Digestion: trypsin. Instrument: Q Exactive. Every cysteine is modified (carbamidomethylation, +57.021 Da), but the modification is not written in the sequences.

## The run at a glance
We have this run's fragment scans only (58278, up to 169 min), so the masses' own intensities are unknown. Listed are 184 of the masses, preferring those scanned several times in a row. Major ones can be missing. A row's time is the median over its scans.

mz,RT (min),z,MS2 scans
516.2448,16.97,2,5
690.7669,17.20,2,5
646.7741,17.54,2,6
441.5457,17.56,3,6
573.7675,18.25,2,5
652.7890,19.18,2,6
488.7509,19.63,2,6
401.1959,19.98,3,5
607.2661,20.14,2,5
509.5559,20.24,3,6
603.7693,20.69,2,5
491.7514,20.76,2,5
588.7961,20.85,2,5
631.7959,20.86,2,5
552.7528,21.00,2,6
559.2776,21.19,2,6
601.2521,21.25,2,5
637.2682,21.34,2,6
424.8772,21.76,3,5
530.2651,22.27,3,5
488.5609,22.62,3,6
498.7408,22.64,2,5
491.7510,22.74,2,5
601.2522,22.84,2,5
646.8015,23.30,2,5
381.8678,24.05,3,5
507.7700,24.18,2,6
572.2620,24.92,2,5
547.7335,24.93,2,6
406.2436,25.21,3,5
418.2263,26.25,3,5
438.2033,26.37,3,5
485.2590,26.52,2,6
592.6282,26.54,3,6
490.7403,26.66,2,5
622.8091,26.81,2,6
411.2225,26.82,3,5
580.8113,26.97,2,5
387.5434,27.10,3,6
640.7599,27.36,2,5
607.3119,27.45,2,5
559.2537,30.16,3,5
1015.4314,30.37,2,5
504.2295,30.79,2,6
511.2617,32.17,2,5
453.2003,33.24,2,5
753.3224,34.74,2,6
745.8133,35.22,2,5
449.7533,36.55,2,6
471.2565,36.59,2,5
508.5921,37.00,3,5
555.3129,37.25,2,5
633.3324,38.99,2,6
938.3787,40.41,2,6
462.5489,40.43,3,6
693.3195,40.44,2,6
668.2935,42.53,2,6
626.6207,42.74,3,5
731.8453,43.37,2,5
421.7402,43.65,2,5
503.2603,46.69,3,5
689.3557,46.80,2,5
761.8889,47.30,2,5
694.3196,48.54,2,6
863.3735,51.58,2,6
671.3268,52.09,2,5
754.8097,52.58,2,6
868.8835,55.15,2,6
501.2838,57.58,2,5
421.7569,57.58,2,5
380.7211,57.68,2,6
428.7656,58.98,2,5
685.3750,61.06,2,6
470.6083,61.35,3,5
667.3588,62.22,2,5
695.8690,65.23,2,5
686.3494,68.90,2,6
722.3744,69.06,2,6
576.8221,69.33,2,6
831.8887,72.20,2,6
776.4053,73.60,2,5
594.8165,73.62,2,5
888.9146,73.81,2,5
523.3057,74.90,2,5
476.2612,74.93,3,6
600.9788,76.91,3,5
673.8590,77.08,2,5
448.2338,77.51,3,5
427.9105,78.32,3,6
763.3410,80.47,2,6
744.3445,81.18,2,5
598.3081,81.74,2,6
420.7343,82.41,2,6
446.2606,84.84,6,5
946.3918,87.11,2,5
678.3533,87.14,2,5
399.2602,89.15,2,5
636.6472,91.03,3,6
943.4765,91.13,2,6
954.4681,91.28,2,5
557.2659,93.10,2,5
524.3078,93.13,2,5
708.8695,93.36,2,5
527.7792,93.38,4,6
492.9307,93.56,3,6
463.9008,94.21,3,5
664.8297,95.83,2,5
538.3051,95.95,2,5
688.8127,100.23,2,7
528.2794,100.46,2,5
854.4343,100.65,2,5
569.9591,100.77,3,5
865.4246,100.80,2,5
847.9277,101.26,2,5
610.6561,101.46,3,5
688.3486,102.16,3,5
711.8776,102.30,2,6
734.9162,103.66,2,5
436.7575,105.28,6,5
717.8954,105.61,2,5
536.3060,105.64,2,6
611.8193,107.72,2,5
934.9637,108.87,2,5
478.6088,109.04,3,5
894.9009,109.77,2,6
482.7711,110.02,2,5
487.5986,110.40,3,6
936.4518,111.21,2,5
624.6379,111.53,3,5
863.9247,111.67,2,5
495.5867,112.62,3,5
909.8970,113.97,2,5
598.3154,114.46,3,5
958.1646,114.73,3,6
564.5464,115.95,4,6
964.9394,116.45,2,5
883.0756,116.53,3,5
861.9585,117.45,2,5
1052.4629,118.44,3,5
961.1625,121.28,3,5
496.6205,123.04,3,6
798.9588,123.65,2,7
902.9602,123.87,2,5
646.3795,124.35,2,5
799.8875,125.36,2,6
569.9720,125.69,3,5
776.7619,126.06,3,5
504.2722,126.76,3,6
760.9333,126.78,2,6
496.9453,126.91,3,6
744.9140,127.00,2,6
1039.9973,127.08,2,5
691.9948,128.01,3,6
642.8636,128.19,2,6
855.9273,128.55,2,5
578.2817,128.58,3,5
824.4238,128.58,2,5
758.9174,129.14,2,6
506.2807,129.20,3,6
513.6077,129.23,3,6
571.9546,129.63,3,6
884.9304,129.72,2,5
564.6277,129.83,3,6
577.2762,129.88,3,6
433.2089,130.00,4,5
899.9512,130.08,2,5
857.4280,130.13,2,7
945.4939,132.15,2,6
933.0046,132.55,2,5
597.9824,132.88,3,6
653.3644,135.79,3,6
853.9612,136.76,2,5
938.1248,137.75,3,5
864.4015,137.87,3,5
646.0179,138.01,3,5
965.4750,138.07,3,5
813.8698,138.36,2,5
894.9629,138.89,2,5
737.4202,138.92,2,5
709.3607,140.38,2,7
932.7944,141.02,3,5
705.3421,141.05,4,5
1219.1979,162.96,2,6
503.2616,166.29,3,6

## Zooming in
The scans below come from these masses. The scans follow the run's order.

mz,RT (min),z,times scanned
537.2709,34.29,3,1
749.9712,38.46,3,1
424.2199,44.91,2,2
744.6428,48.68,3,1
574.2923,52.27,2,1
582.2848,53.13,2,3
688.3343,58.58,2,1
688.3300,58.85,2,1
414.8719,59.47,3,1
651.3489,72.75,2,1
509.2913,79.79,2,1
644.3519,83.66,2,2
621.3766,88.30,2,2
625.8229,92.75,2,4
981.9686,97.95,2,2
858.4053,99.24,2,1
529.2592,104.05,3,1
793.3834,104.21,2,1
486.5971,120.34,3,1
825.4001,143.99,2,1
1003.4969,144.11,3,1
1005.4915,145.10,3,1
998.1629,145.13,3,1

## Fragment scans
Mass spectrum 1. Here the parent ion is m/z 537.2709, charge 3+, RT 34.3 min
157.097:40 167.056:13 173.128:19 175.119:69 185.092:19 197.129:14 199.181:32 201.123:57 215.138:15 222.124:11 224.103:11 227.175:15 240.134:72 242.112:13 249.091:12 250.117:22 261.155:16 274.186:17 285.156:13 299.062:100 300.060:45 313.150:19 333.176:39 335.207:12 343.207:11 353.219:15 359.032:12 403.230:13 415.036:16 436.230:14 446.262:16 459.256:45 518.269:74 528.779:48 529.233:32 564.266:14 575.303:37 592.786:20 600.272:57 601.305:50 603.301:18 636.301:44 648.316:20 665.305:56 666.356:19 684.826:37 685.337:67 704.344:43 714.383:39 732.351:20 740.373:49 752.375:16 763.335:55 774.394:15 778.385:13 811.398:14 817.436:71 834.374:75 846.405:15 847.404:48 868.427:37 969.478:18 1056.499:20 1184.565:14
Ion assignments: 175.119 y1 +R; 403.230 y3 +VE; 603.301 y5 +EA; 740.373 y6 +H; 811.398 y7 +A; 868.427 y8 +G; 969.478 y9 +T; 1056.499 y10 +S; 564.266 y11 2+ +A; 1184.565 y12 +G; 592.786 y12 2+; 636.301 y13 2+ +S; 684.826 y14 2+ +P
ID: AAVPSGASTGAHEAVER - 0.99

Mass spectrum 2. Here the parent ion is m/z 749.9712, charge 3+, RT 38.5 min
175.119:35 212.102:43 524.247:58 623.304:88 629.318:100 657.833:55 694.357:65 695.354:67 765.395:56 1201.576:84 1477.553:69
Ion assignments: 212.102 y3 2+ +EM(+15.99)K; 524.247 b5; 623.304 b6 +V; 694.357 b7 +A; 765.395 b8 +A; 1201.576 b12-H2O
ID: AHDSLVAANPNECDNCGEM(+15.99)K - 0.90

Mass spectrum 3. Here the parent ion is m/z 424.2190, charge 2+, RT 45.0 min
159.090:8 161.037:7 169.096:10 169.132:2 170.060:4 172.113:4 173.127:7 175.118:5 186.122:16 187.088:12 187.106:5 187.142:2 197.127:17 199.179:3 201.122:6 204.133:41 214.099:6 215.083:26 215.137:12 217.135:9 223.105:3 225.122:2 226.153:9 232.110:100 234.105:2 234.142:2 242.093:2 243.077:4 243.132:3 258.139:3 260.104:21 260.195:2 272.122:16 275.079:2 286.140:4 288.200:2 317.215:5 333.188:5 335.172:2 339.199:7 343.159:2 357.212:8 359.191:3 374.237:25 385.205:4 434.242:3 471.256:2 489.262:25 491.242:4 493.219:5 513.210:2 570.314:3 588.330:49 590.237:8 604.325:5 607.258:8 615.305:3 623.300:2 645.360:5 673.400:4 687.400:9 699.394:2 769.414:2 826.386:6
Ion assignments: 204.133 y2 +GK; 317.215 y3 +I; 374.237 y4 +G; 489.262 y5 +D; 588.330 y6 +V; 687.400 y7 +V; 260.104 b2 +CV; 186.122 y2-H2O; 187.106 y2-NH3; 357.212 y4-NH3; 471.256 y5-H2O; 570.314 y6-H2O; 242.093 b2-H2O; 513.210 b5-H2O; 232.110 a2; 272.122 internal VDG; 286.140 internal DGI; 343.159 internal DGIG; 385.205 internal VDGI
ID: CVVDGIGK - 0.99

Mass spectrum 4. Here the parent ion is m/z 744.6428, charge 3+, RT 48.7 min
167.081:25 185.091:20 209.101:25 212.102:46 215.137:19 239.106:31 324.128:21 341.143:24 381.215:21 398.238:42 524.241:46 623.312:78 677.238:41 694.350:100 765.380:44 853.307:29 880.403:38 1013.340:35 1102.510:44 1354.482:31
Against scan 2, this peptide measures about 15.99 Da lighter. The peaks in common include scan 2's b5, b6, b7 and b8.
Ion assignments: 853.307 y7; 1013.340 y8 +C; 677.238 y11 2+ +PNE; 209.101 b2 +AH; 324.128 b3 +D; 524.241 b5 +SL; 623.312 b6 +V; 694.350 b7 +A; 765.380 b8 +A; 212.102 internal NP; 341.143 internal PNE
ID: AHDSLVAANPNECDNCGEMK - 0.90

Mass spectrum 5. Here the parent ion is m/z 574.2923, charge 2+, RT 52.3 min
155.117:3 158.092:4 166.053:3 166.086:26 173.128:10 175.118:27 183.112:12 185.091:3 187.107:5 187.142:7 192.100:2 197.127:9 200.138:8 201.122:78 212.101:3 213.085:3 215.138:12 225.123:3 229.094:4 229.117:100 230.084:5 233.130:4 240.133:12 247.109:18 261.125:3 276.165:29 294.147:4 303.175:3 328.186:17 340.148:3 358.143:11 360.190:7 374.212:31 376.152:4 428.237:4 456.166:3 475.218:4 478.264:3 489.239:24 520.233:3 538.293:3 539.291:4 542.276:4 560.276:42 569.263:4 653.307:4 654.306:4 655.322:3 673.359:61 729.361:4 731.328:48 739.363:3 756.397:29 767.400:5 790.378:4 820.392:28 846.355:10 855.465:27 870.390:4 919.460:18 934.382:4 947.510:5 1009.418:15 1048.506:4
Ion assignments: 175.118 y1 +R; 303.175 y2 +Q; 374.212 y3 +A; 489.239 y4 +D; 560.276 y5 +A; 673.359 y6 +L; 820.392 y7 +M(+15.99); 919.460 y8 +V; 1048.506 y9 +E; 229.117 b2 +VE; 328.186 b3 +V; 475.218 b4 +M(+15.99); 158.092 y1-NH3; 756.397 y7-CH4SO; 855.465 y8-CH4SO; 201.122 a2; 233.130 internal M(+15.99)L-CO; 247.109 internal VM(+15.99); 261.125 internal M(+15.99)L; 358.143 internal EVM(+15.99)-H2O; 360.190 internal VM(+15.99)L; 376.152 internal EVM(+15.99)
ID: VEVM(+15.99)LADAQR - 0.99

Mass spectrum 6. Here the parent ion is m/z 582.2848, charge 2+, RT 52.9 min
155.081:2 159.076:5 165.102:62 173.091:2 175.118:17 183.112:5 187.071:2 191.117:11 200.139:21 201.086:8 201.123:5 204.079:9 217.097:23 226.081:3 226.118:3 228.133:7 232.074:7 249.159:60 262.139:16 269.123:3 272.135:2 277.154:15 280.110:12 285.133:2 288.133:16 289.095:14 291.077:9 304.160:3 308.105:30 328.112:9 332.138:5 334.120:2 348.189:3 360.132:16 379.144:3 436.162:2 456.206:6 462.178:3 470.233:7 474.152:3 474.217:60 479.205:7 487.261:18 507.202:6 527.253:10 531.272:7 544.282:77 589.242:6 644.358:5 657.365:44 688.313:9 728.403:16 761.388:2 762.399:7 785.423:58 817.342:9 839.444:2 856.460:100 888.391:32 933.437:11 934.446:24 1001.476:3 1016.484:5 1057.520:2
Ion assignments: no ion series assigned
ID: not identified

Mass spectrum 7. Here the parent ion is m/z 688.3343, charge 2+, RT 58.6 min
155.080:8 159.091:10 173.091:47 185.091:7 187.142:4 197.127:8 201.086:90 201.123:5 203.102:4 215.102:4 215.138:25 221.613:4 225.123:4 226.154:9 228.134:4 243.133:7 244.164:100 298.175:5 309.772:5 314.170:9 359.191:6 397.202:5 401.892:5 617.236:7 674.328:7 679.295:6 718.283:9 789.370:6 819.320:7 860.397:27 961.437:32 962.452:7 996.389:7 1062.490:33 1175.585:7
Ion assignments: 244.164 y2 +PK; 359.191 y3 +D; 674.328 y6 +DSL; 860.397 y8 +AD; 961.437 y9 +T; 1062.490 y10 +T; 1175.585 y11 +L; 201.086 b2 +AE; 314.170 b3 +L; 226.154 y2-H2O; 397.202 b4-H2O; 173.091 a2; 185.091 internal TT-H2O; 187.142 internal LT-CO; 197.127 internal LT-H2O; 201.123 internal SL; 203.102 internal TT; 215.138 internal LT; 225.123 internal EL-H2O; 243.133 internal EL
ID: AELTTADDSLDPK - 0.99

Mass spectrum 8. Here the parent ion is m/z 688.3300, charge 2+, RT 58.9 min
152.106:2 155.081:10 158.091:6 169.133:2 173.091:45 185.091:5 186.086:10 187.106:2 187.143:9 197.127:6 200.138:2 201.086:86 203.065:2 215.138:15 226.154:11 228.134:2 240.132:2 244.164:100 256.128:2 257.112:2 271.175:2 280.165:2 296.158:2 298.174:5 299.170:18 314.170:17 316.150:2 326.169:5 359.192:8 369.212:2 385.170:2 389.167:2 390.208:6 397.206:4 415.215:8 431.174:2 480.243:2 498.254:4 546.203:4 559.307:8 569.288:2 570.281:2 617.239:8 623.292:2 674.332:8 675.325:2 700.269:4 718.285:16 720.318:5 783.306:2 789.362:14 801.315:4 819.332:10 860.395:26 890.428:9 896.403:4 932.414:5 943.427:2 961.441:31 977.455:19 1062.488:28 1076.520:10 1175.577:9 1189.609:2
The same precursor as scan 7 and at about the same time. The peaks in common include scan 7's b3, y2, y3, y6, y8, y9, y10 and y11.
Ion assignments: 244.164 y2 +PK; 359.192 y3 +D; 559.307 y5 +SL; 674.332 y6 +D; 789.362 y7 +D; 860.395 y8 +A; 961.441 y9 +T; 1062.488 y10 +T; 1175.577 y11 +L; 201.086 b2 +AE; 314.170 b3 +L; 415.215 b4 +T; 226.154 y2-H2O; 943.427 y9-H2O; 296.158 b3-H2O; 397.206 b4-H2O; 498.254 b5-H2O; 569.288 b6-H2O; 173.091 a2; 187.143 internal LT-CO; 197.127 internal LT-H2O; 203.065 internal DS; 215.138 internal LT; 316.150 internal DSL; 326.169 internal LDP; 389.167 internal TTAD; 431.174 internal DDSL
ID: AELTTADDSLDPK - 0.99

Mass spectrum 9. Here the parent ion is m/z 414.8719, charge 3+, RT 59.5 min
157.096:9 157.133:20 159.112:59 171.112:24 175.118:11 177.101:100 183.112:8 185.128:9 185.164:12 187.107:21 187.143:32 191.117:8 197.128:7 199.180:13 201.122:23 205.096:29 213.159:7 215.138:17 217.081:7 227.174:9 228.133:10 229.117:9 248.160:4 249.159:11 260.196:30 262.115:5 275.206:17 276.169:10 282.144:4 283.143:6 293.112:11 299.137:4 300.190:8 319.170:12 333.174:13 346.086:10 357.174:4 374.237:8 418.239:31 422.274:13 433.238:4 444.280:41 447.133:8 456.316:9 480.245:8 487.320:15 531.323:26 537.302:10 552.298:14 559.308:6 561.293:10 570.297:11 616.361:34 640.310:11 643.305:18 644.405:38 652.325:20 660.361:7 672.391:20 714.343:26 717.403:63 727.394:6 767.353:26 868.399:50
Ion assignments: 275.206 y2 +KK; 422.274 y3 +F; 537.302 y4 +D; 652.325 y5 +D; 767.353 y6 +D; 868.399 y7 +T; 171.112 b2 +AV; 228.133 b3 +G
ID: AVGFTDDDFKK - 0.99

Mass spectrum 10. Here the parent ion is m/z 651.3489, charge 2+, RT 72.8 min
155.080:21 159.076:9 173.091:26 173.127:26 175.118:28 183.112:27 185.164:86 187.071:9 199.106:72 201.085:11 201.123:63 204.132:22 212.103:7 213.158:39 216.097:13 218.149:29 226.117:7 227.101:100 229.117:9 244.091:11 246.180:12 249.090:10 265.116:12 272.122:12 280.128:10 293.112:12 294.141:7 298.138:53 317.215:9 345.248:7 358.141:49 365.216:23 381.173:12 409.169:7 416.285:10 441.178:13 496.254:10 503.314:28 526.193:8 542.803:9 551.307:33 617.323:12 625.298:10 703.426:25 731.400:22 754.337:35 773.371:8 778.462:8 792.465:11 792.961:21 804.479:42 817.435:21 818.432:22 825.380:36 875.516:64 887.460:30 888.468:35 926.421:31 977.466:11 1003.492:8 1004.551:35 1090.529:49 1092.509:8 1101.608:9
Ion assignments: 246.180 y2 +VK; 345.248 y3 +V; 416.285 y4 +A; 503.314 y5 +S; 703.426 y7 +SL; 804.479 y8 +T; 875.516 y9 +A; 1004.551 y10 +E; 1101.608 y11 +P; 551.307 y11 2+; 201.085 b2 +EA; 298.138 b3 +P; 280.128 b3-H2O; 409.169 b4-H2O; 173.091 a2
ID: EAPEATSLSAVVK - 0.99

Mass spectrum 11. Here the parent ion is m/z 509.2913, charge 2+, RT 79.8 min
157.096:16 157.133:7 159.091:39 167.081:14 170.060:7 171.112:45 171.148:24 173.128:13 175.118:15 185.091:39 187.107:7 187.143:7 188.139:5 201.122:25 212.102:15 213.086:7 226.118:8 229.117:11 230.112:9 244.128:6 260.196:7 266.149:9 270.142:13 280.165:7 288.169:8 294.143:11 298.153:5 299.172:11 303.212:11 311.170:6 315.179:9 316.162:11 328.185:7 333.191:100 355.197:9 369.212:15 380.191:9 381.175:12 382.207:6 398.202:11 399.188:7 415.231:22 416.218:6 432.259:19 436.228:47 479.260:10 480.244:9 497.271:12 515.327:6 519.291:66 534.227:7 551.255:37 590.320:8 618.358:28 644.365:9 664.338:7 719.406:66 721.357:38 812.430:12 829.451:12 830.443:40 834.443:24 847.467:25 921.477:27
Ion assignments: 333.191 y2 +WK; 432.259 y3 +V; 519.291 y4 +S; 618.358 y5 +V; 719.406 y6 +T; 847.467 y7 +Q; 171.112 b2 +GL; 299.172 b3 +Q; 315.179 y2-H2O; 316.162 y2-NH3; 415.231 y3-NH3; 829.451 y7-H2O; 830.443 y7-NH3; 382.207 b4-H2O; 173.128 internal TV-CO; 187.107 internal VS; 201.122 internal TV; 212.102 internal QT-H2O; 230.112 internal QT; 159.091 W immonium
ID: GLQTVSVWK - 0.99

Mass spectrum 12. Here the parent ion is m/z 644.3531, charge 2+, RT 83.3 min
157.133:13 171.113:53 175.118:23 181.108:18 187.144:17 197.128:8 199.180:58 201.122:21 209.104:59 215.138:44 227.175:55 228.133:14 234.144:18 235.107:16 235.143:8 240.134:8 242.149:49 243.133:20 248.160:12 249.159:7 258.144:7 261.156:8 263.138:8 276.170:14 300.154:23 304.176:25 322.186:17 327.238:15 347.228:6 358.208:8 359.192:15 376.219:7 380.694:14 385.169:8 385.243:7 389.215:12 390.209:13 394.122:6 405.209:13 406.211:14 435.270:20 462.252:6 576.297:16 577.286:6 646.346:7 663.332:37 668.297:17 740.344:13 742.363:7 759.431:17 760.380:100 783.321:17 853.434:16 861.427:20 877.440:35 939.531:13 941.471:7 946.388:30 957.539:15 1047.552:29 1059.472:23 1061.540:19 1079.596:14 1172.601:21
Ion assignments: 234.144 y2 +SK; 347.228 y3 +L; 462.252 y4 +D; 577.286 y5 +D; 740.344 y6 +Y; 853.434 y7 +I; 1079.596 y9 +LI; 209.104 b2 +HA; 322.186 b3 +L; 435.270 b4 +I; 941.471 b8; 304.176 b3-H2O; 181.108 a2
ID: HALIIYDDLSK - 0.95

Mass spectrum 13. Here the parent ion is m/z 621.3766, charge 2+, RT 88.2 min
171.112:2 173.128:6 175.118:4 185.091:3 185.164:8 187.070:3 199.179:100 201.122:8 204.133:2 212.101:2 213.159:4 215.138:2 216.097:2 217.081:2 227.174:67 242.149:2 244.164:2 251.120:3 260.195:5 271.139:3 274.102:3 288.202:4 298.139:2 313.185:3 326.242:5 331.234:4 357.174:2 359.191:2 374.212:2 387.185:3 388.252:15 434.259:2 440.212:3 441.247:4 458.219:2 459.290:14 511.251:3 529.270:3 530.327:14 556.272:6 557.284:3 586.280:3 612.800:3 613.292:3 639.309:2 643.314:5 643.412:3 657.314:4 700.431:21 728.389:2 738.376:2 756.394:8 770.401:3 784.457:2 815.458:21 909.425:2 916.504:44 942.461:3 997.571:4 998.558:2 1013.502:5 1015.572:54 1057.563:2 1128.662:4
Ion assignments: no ion series assigned
ID: none found

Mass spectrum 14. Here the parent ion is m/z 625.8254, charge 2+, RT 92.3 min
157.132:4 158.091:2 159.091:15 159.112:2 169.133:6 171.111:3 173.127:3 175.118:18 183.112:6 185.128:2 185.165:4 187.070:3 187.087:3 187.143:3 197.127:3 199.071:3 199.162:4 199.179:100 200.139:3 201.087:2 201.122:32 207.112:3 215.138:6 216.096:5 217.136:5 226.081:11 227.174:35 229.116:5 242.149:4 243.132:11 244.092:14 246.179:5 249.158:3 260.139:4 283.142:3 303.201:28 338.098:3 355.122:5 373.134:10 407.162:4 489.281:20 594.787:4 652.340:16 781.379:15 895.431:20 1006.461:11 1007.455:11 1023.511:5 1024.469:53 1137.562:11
Ion assignments: 246.179 y2 +VK; 303.201 y3 +G; 489.281 y4 +W; 652.340 y5 +Y; 781.379 y6 +E; 895.431 y7 +N; 1024.469 y8 +E; 1137.562 y9 +L; 227.174 b2 +LL; 1006.461 y8-H2O; 199.179 a2; 215.138 internal LE-CO; 216.096 internal EN-CO; 226.081 internal EN-H2O; 243.132 internal LE; 244.092 internal EN; 355.122 internal ENE-H2O; 373.134 internal ENE; 159.091 W immonium; 1007.455 y8-H2O 13C
ID: LLENEYWGVK - 0.99

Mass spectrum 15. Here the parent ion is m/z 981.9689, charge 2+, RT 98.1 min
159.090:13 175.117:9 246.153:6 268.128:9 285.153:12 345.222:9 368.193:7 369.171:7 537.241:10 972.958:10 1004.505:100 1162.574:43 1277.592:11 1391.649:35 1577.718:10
Ion assignments: 175.117 y1 +R; 246.153 y2 +A; 345.222 y3 +V; 1004.505 y9; 1162.574 y11 +GT; 1277.592 y12 +D; 1391.649 y13 +N; 1577.718 y14 +W; 285.153 b3 +QGV; 268.128 b3-NH3; 368.193 b4-H2O; 369.171 b4-NH3; 972.958 p-H2O 2+; 159.090 W immonium
ID: QGVTWNDGTPFTAQDVAR - 0.99

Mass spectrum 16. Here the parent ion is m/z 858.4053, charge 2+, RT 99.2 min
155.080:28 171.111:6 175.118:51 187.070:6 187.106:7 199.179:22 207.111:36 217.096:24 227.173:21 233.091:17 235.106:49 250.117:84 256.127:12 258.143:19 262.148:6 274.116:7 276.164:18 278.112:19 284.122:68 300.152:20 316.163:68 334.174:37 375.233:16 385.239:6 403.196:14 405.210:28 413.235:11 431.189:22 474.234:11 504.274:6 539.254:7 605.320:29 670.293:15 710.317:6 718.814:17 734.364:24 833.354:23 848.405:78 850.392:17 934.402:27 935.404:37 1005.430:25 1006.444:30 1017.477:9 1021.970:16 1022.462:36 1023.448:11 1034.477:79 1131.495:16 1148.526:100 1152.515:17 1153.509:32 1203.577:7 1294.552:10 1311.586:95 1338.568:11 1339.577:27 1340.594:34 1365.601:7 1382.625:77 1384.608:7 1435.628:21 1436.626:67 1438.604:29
Ion assignments: 175.118 y1 +R; 276.164 y2 +T; 375.233 y3 +V; 504.274 y4 +E; 605.320 y5 +T; 734.364 y6 +E; 848.405 y7 +N; 1034.477 y8 +W; 1148.526 y9 +N; 1311.586 y10 +Y; 1382.625 y11 +A; 235.106 b2 +FS; 334.174 b3 +V; 405.210 b4 +A; 1131.495 y9-NH3; 1294.552 y10-NH3; 1365.601 y11-NH3; 217.096 b2-H2O; 316.163 b3-H2O; 207.111 a2; 171.111 internal VA; 187.106 internal SV; 250.117 internal YN-CO; 258.143 internal SVA; 278.112 internal YN
ID: FSVAYNWNETEVTR - 0.99

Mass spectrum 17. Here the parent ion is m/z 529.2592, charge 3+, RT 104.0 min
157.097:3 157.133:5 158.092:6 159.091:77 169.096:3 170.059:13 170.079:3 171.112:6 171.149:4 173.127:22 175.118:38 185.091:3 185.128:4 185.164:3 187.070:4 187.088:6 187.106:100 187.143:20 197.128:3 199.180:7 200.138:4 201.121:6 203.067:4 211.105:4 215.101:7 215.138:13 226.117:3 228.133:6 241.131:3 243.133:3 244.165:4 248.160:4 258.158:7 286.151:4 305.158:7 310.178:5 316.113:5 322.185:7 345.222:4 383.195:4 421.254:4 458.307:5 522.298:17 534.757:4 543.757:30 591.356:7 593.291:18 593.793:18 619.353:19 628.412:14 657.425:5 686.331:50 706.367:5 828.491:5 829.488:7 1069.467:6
Ion assignments: 175.118 y1 +R; 322.185 y2 +F; 421.254 y3 +V; 522.298 y4 +T; 619.353 y5 +P; 310.178 y5 2+; 543.757 y10 2+; 593.291 y11 2+ +V; 686.331 y12 2+ +W; 215.101 b2 +DV; 158.092 y1-NH3; 305.158 y2-NH3; 1069.467 y10-NH3; 534.757 y10-H2O 2+; 187.106 a2; 157.097 internal SP-CO; 171.112 internal VA; 173.127 internal TV-CO; 185.091 internal SP; 201.121 internal TV; 258.158 internal VW-CO; 286.151 internal VW; 159.091 W immonium; 593.793 y11 2+ 13C
ID: DVWVATGESPTVFR with a sodium ion in place of a proton (+21.982 Da); the site is not settled - 0.90

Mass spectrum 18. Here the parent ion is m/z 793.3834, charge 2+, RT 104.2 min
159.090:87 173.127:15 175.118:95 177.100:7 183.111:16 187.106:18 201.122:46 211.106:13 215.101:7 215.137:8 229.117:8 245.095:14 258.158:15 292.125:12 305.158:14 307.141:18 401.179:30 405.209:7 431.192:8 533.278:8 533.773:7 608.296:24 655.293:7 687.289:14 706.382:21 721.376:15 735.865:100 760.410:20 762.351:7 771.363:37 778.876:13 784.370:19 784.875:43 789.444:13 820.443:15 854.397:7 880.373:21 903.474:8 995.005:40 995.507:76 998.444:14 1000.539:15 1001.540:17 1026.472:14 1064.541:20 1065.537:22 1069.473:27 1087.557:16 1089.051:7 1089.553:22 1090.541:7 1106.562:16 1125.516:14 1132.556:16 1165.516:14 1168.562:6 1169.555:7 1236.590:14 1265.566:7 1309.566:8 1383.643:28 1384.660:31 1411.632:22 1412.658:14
Ion assignments: no ion series assigned
ID: unidentified

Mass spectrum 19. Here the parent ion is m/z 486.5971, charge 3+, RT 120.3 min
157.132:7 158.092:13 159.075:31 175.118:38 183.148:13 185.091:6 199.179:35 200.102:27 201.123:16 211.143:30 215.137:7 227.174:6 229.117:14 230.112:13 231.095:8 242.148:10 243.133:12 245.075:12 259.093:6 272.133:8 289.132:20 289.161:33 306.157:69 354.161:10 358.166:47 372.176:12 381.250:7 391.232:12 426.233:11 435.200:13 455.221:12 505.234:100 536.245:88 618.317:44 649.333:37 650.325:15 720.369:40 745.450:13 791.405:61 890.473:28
Ion assignments: 175.118 y1 +R; 306.157 y2 +M; 435.200 y3 +E; 536.245 y4 +T; 649.333 y5 +I; 720.369 y6 +A; 791.405 y7 +A; 890.473 y8 +V; 159.075 b2 +SA; 230.112 b3 +A; 358.166 b4 +Q; 455.221 b5 +P; 158.092 y1-NH3; 289.132 y2-NH3; 183.148 internal PL-CO; 200.102 internal AQ; 211.143 internal PL; 215.137 internal IT; 231.095 internal TE; 242.148 internal VAA; 381.250 internal PLVA
ID: SAAQPLVAAITEMR - 0.99

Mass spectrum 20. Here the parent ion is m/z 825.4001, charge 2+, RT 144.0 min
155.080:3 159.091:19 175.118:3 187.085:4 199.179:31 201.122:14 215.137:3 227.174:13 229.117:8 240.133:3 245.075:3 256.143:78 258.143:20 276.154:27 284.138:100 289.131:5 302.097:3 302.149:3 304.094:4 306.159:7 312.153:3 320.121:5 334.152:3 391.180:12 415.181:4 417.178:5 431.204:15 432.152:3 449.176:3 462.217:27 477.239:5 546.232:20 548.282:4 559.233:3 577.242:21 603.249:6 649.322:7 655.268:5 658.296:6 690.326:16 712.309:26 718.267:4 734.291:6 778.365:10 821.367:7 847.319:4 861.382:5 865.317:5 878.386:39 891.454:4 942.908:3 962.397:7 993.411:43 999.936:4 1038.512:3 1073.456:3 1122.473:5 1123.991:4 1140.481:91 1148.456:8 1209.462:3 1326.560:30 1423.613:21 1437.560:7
Ion assignments: 276.154 y2 +EK; 391.180 y3 +D; 462.217 y4 +A; 577.242 y5 +D; 690.326 y6 +L; 821.367 y7 +M; 878.386 y8 +G; 993.411 y9 +D; 1140.481 y10 +F; 1326.560 y11 +W; 1423.613 y12 +P; 712.309 y12 2+; 227.174 b2 +LL; 258.143 y2-H2O; 559.233 y5-H2O; 1122.473 y10-H2O; 655.268 y11-NH3 2+; 199.179 a2; 201.122 internal LD-CO; 229.117 internal LD; 245.075 internal DE; 256.143 internal PW-CO; 284.138 internal PW; 302.097 internal DAD; 302.149 internal GML; 304.094 internal DGM; 306.159 internal WF-CO; 320.121 internal FDG; 334.152 internal WF; 415.181 internal LDAD; 417.178 internal DGML; 431.204 internal PWF; 449.176 internal WFD; 546.232 internal PWFD; 603.249 internal PWFDG; 734.291 internal PWFDGM; 159.091 W immonium
ID: LLPWFDGMLDADEK - 0.99

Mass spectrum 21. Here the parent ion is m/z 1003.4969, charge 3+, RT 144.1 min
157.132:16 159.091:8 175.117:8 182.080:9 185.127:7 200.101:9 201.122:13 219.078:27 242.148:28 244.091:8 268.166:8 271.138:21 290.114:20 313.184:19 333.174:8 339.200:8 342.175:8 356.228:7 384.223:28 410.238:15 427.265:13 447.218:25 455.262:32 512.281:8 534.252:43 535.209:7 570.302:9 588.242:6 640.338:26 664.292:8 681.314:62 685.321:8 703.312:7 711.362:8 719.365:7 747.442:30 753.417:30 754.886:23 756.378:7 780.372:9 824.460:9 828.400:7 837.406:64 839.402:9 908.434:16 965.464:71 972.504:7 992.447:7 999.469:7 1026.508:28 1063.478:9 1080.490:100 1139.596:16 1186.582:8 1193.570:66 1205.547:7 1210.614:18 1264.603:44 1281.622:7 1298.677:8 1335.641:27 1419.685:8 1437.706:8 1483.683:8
Ion assignments: 333.174 y3 +GEK; 447.218 y4 +N; 534.252 y5 +S; 681.314 y6 +F; 780.372 y7 +V; 837.406 y8 +G; 908.434 y9 +A; 965.464 y10 +G; 1080.490 y11 +D; 1193.570 y12 +I; 1264.603 y13 +A; 1335.641 y14 +A; 185.127 b2 +AL; 242.148 b3 +G; 313.184 b4 +A; 384.223 b5 +A; 455.262 b6 +A; 512.281 b7 +G; 640.338 b8 +Q; 753.417 b9 +I; 824.460 b10 +A; 1026.508 b12 +SD; 1139.596 b13 +L; 664.292 y6-NH3; 1063.478 y11-NH3; 1437.706 b17-H2O; 157.132 a2; 356.228 a5; 427.265 a6; 200.101 internal GAA; 219.078 internal AM(+15.99); 244.091 internal DGA; 271.138 internal GAAA; 290.114 internal AM(+15.99)A
ID: ALGAAAGQIASDLASGTAM(+15.99)AAIDGAGVFSNGEK - 0.99

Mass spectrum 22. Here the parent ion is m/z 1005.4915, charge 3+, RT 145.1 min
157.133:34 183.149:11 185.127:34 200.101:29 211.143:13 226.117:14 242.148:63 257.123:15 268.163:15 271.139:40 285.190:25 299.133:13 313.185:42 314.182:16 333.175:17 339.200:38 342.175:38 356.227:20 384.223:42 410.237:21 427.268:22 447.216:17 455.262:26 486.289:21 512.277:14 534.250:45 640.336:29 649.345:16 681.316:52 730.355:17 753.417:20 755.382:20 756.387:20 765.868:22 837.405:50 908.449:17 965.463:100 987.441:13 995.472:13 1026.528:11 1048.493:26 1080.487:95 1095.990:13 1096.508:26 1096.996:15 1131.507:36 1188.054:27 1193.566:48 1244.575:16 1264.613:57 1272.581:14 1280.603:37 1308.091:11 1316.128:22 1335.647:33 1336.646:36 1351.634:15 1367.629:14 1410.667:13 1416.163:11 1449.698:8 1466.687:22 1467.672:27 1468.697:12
Against scan 21, the neutral mass is about 5.98 Da heavier. The peaks in common include that scan's y6, y8, y9, y10, y11, y12, y13 and y14.
Ion assignments: 333.175 y3 +GEK; 447.216 y4 +N; 534.250 y5 +S; 681.316 y6 +F; 837.405 y8 +GV; 908.449 y9 +A; 965.463 y10 +G; 1080.487 y11 +D; 1193.566 y12 +I; 1264.613 y13 +A; 1335.647 y14 +A; 1466.687 y15 +M; 1095.990 y23 2+; 1131.507 y24 2+ +A; 1188.054 y25 2+ +I; 1280.603 y27 2+ +GQ; 1316.128 y28 2+ +A; 1351.634 y29 2+ +A; 185.127 b2 +AL; 242.148 b3 +G; 313.185 b4 +A; 384.223 b5 +A; 455.262 b6 +A; 512.277 b7 +G; 640.336 b8 +Q; 753.417 b9 +I; 1048.493 b12 +ASD(+21.98); 157.133 a2; 285.190 a4; 356.227 a5; 200.101 internal GAA; 257.123 internal AGQ; 271.139 internal GAAA; 1336.646 y14 13C
ID: ALGAAAGQIASDLASGTAMAAIDGAGVFSNGEK + a sodium ion in place of a proton (+21.982 Da) (site open) - 0.90

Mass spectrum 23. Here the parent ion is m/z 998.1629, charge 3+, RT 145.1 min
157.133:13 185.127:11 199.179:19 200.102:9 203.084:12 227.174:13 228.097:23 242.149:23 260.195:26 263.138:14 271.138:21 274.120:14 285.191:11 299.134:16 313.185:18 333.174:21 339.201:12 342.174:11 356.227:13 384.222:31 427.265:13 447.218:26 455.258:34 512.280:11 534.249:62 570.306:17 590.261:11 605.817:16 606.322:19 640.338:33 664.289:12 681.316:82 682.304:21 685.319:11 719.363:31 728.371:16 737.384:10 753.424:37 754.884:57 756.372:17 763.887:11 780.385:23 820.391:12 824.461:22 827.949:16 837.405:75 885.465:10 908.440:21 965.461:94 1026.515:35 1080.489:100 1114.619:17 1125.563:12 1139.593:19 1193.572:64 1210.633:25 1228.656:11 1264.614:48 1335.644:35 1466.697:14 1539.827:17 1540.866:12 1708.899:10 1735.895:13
Against scan 21, the neutral mass is about 16.00 Da lighter. The peaks in common include scan 21's y7, y8, y9, y10, y11, y12, y13 and y14.
Ion assignments: 333.174 y3 +GEK; 447.218 y4 +N; 534.249 y5 +S; 681.316 y6 +F; 780.385 y7 +V; 837.405 y8 +G; 908.440 y9 +A; 965.461 y10 +G; 1080.489 y11 +D; 1193.572 y12 +I; 1264.614 y13 +A; 1335.644 y14 +A; 1466.697 y15 +M; 185.127 b2 +AL; 242.149 b3 +G; 313.185 b4 +A; 384.222 b5 +A; 455.258 b6 +A; 512.280 b7 +G; 640.338 b8 +Q; 753.424 b9 +I; 824.461 b10 +A; 1026.515 b12 +SD; 1139.593 b13 +L; 1210.633 b14 +A; 664.289 y6-NH3; 157.133 a2; 285.191 a4; 356.227 a5; 427.265 a6; 200.102 internal GAA; 203.084 internal AM; 271.138 internal GAAA; 274.120 internal AMA
ID: ALGAAAGQIASDLASGTAMAAIDGAGVFSNGEK - 0.99

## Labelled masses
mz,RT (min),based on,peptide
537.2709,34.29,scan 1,AAVPSGASTGAHEAVER
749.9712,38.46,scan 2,AHDSLVAANPNECDNCGEM(+15.99)K
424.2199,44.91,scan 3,CVVDGIGK
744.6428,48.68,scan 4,AHDSLVAANPNECDNCGEMK
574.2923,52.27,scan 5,VEVM(+15.99)LADAQR
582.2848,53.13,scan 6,unknown
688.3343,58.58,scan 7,AELTTADDSLDPK
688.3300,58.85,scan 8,AELTTADDSLDPK
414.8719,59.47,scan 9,AVGFTDDDFKK
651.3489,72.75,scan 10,EAPEATSLSAVVK
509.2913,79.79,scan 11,GLQTVSVWK
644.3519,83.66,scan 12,HALIIYDDLSK
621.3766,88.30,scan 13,unknown
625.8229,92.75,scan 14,LLENEYWGVK
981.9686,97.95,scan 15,QGVTWNDGTPFTAQDVAR
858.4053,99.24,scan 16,FSVAYNWNETEVTR
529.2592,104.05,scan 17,DVWVATGESPTVFR + a sodium ion in place of a proton (+21.982 Da) (site open)
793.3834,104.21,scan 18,unknown
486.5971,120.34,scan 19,SAAQPLVAAITEMR
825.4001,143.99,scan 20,LLPWFDGMLDADEK
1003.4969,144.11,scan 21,ALGAAAGQIASDLASGTAM(+15.99)AAIDGAGVFSNGEK
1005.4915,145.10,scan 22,"ALGAAAGQIASDLASGTAMAAIDGAGVFSNGEK and a sodium ion in place of a proton (+21.982 Da), position not fixed by the fragments"
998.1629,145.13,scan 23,ALGAAAGQIASDLASGTAMAAIDGAGVFSNGEK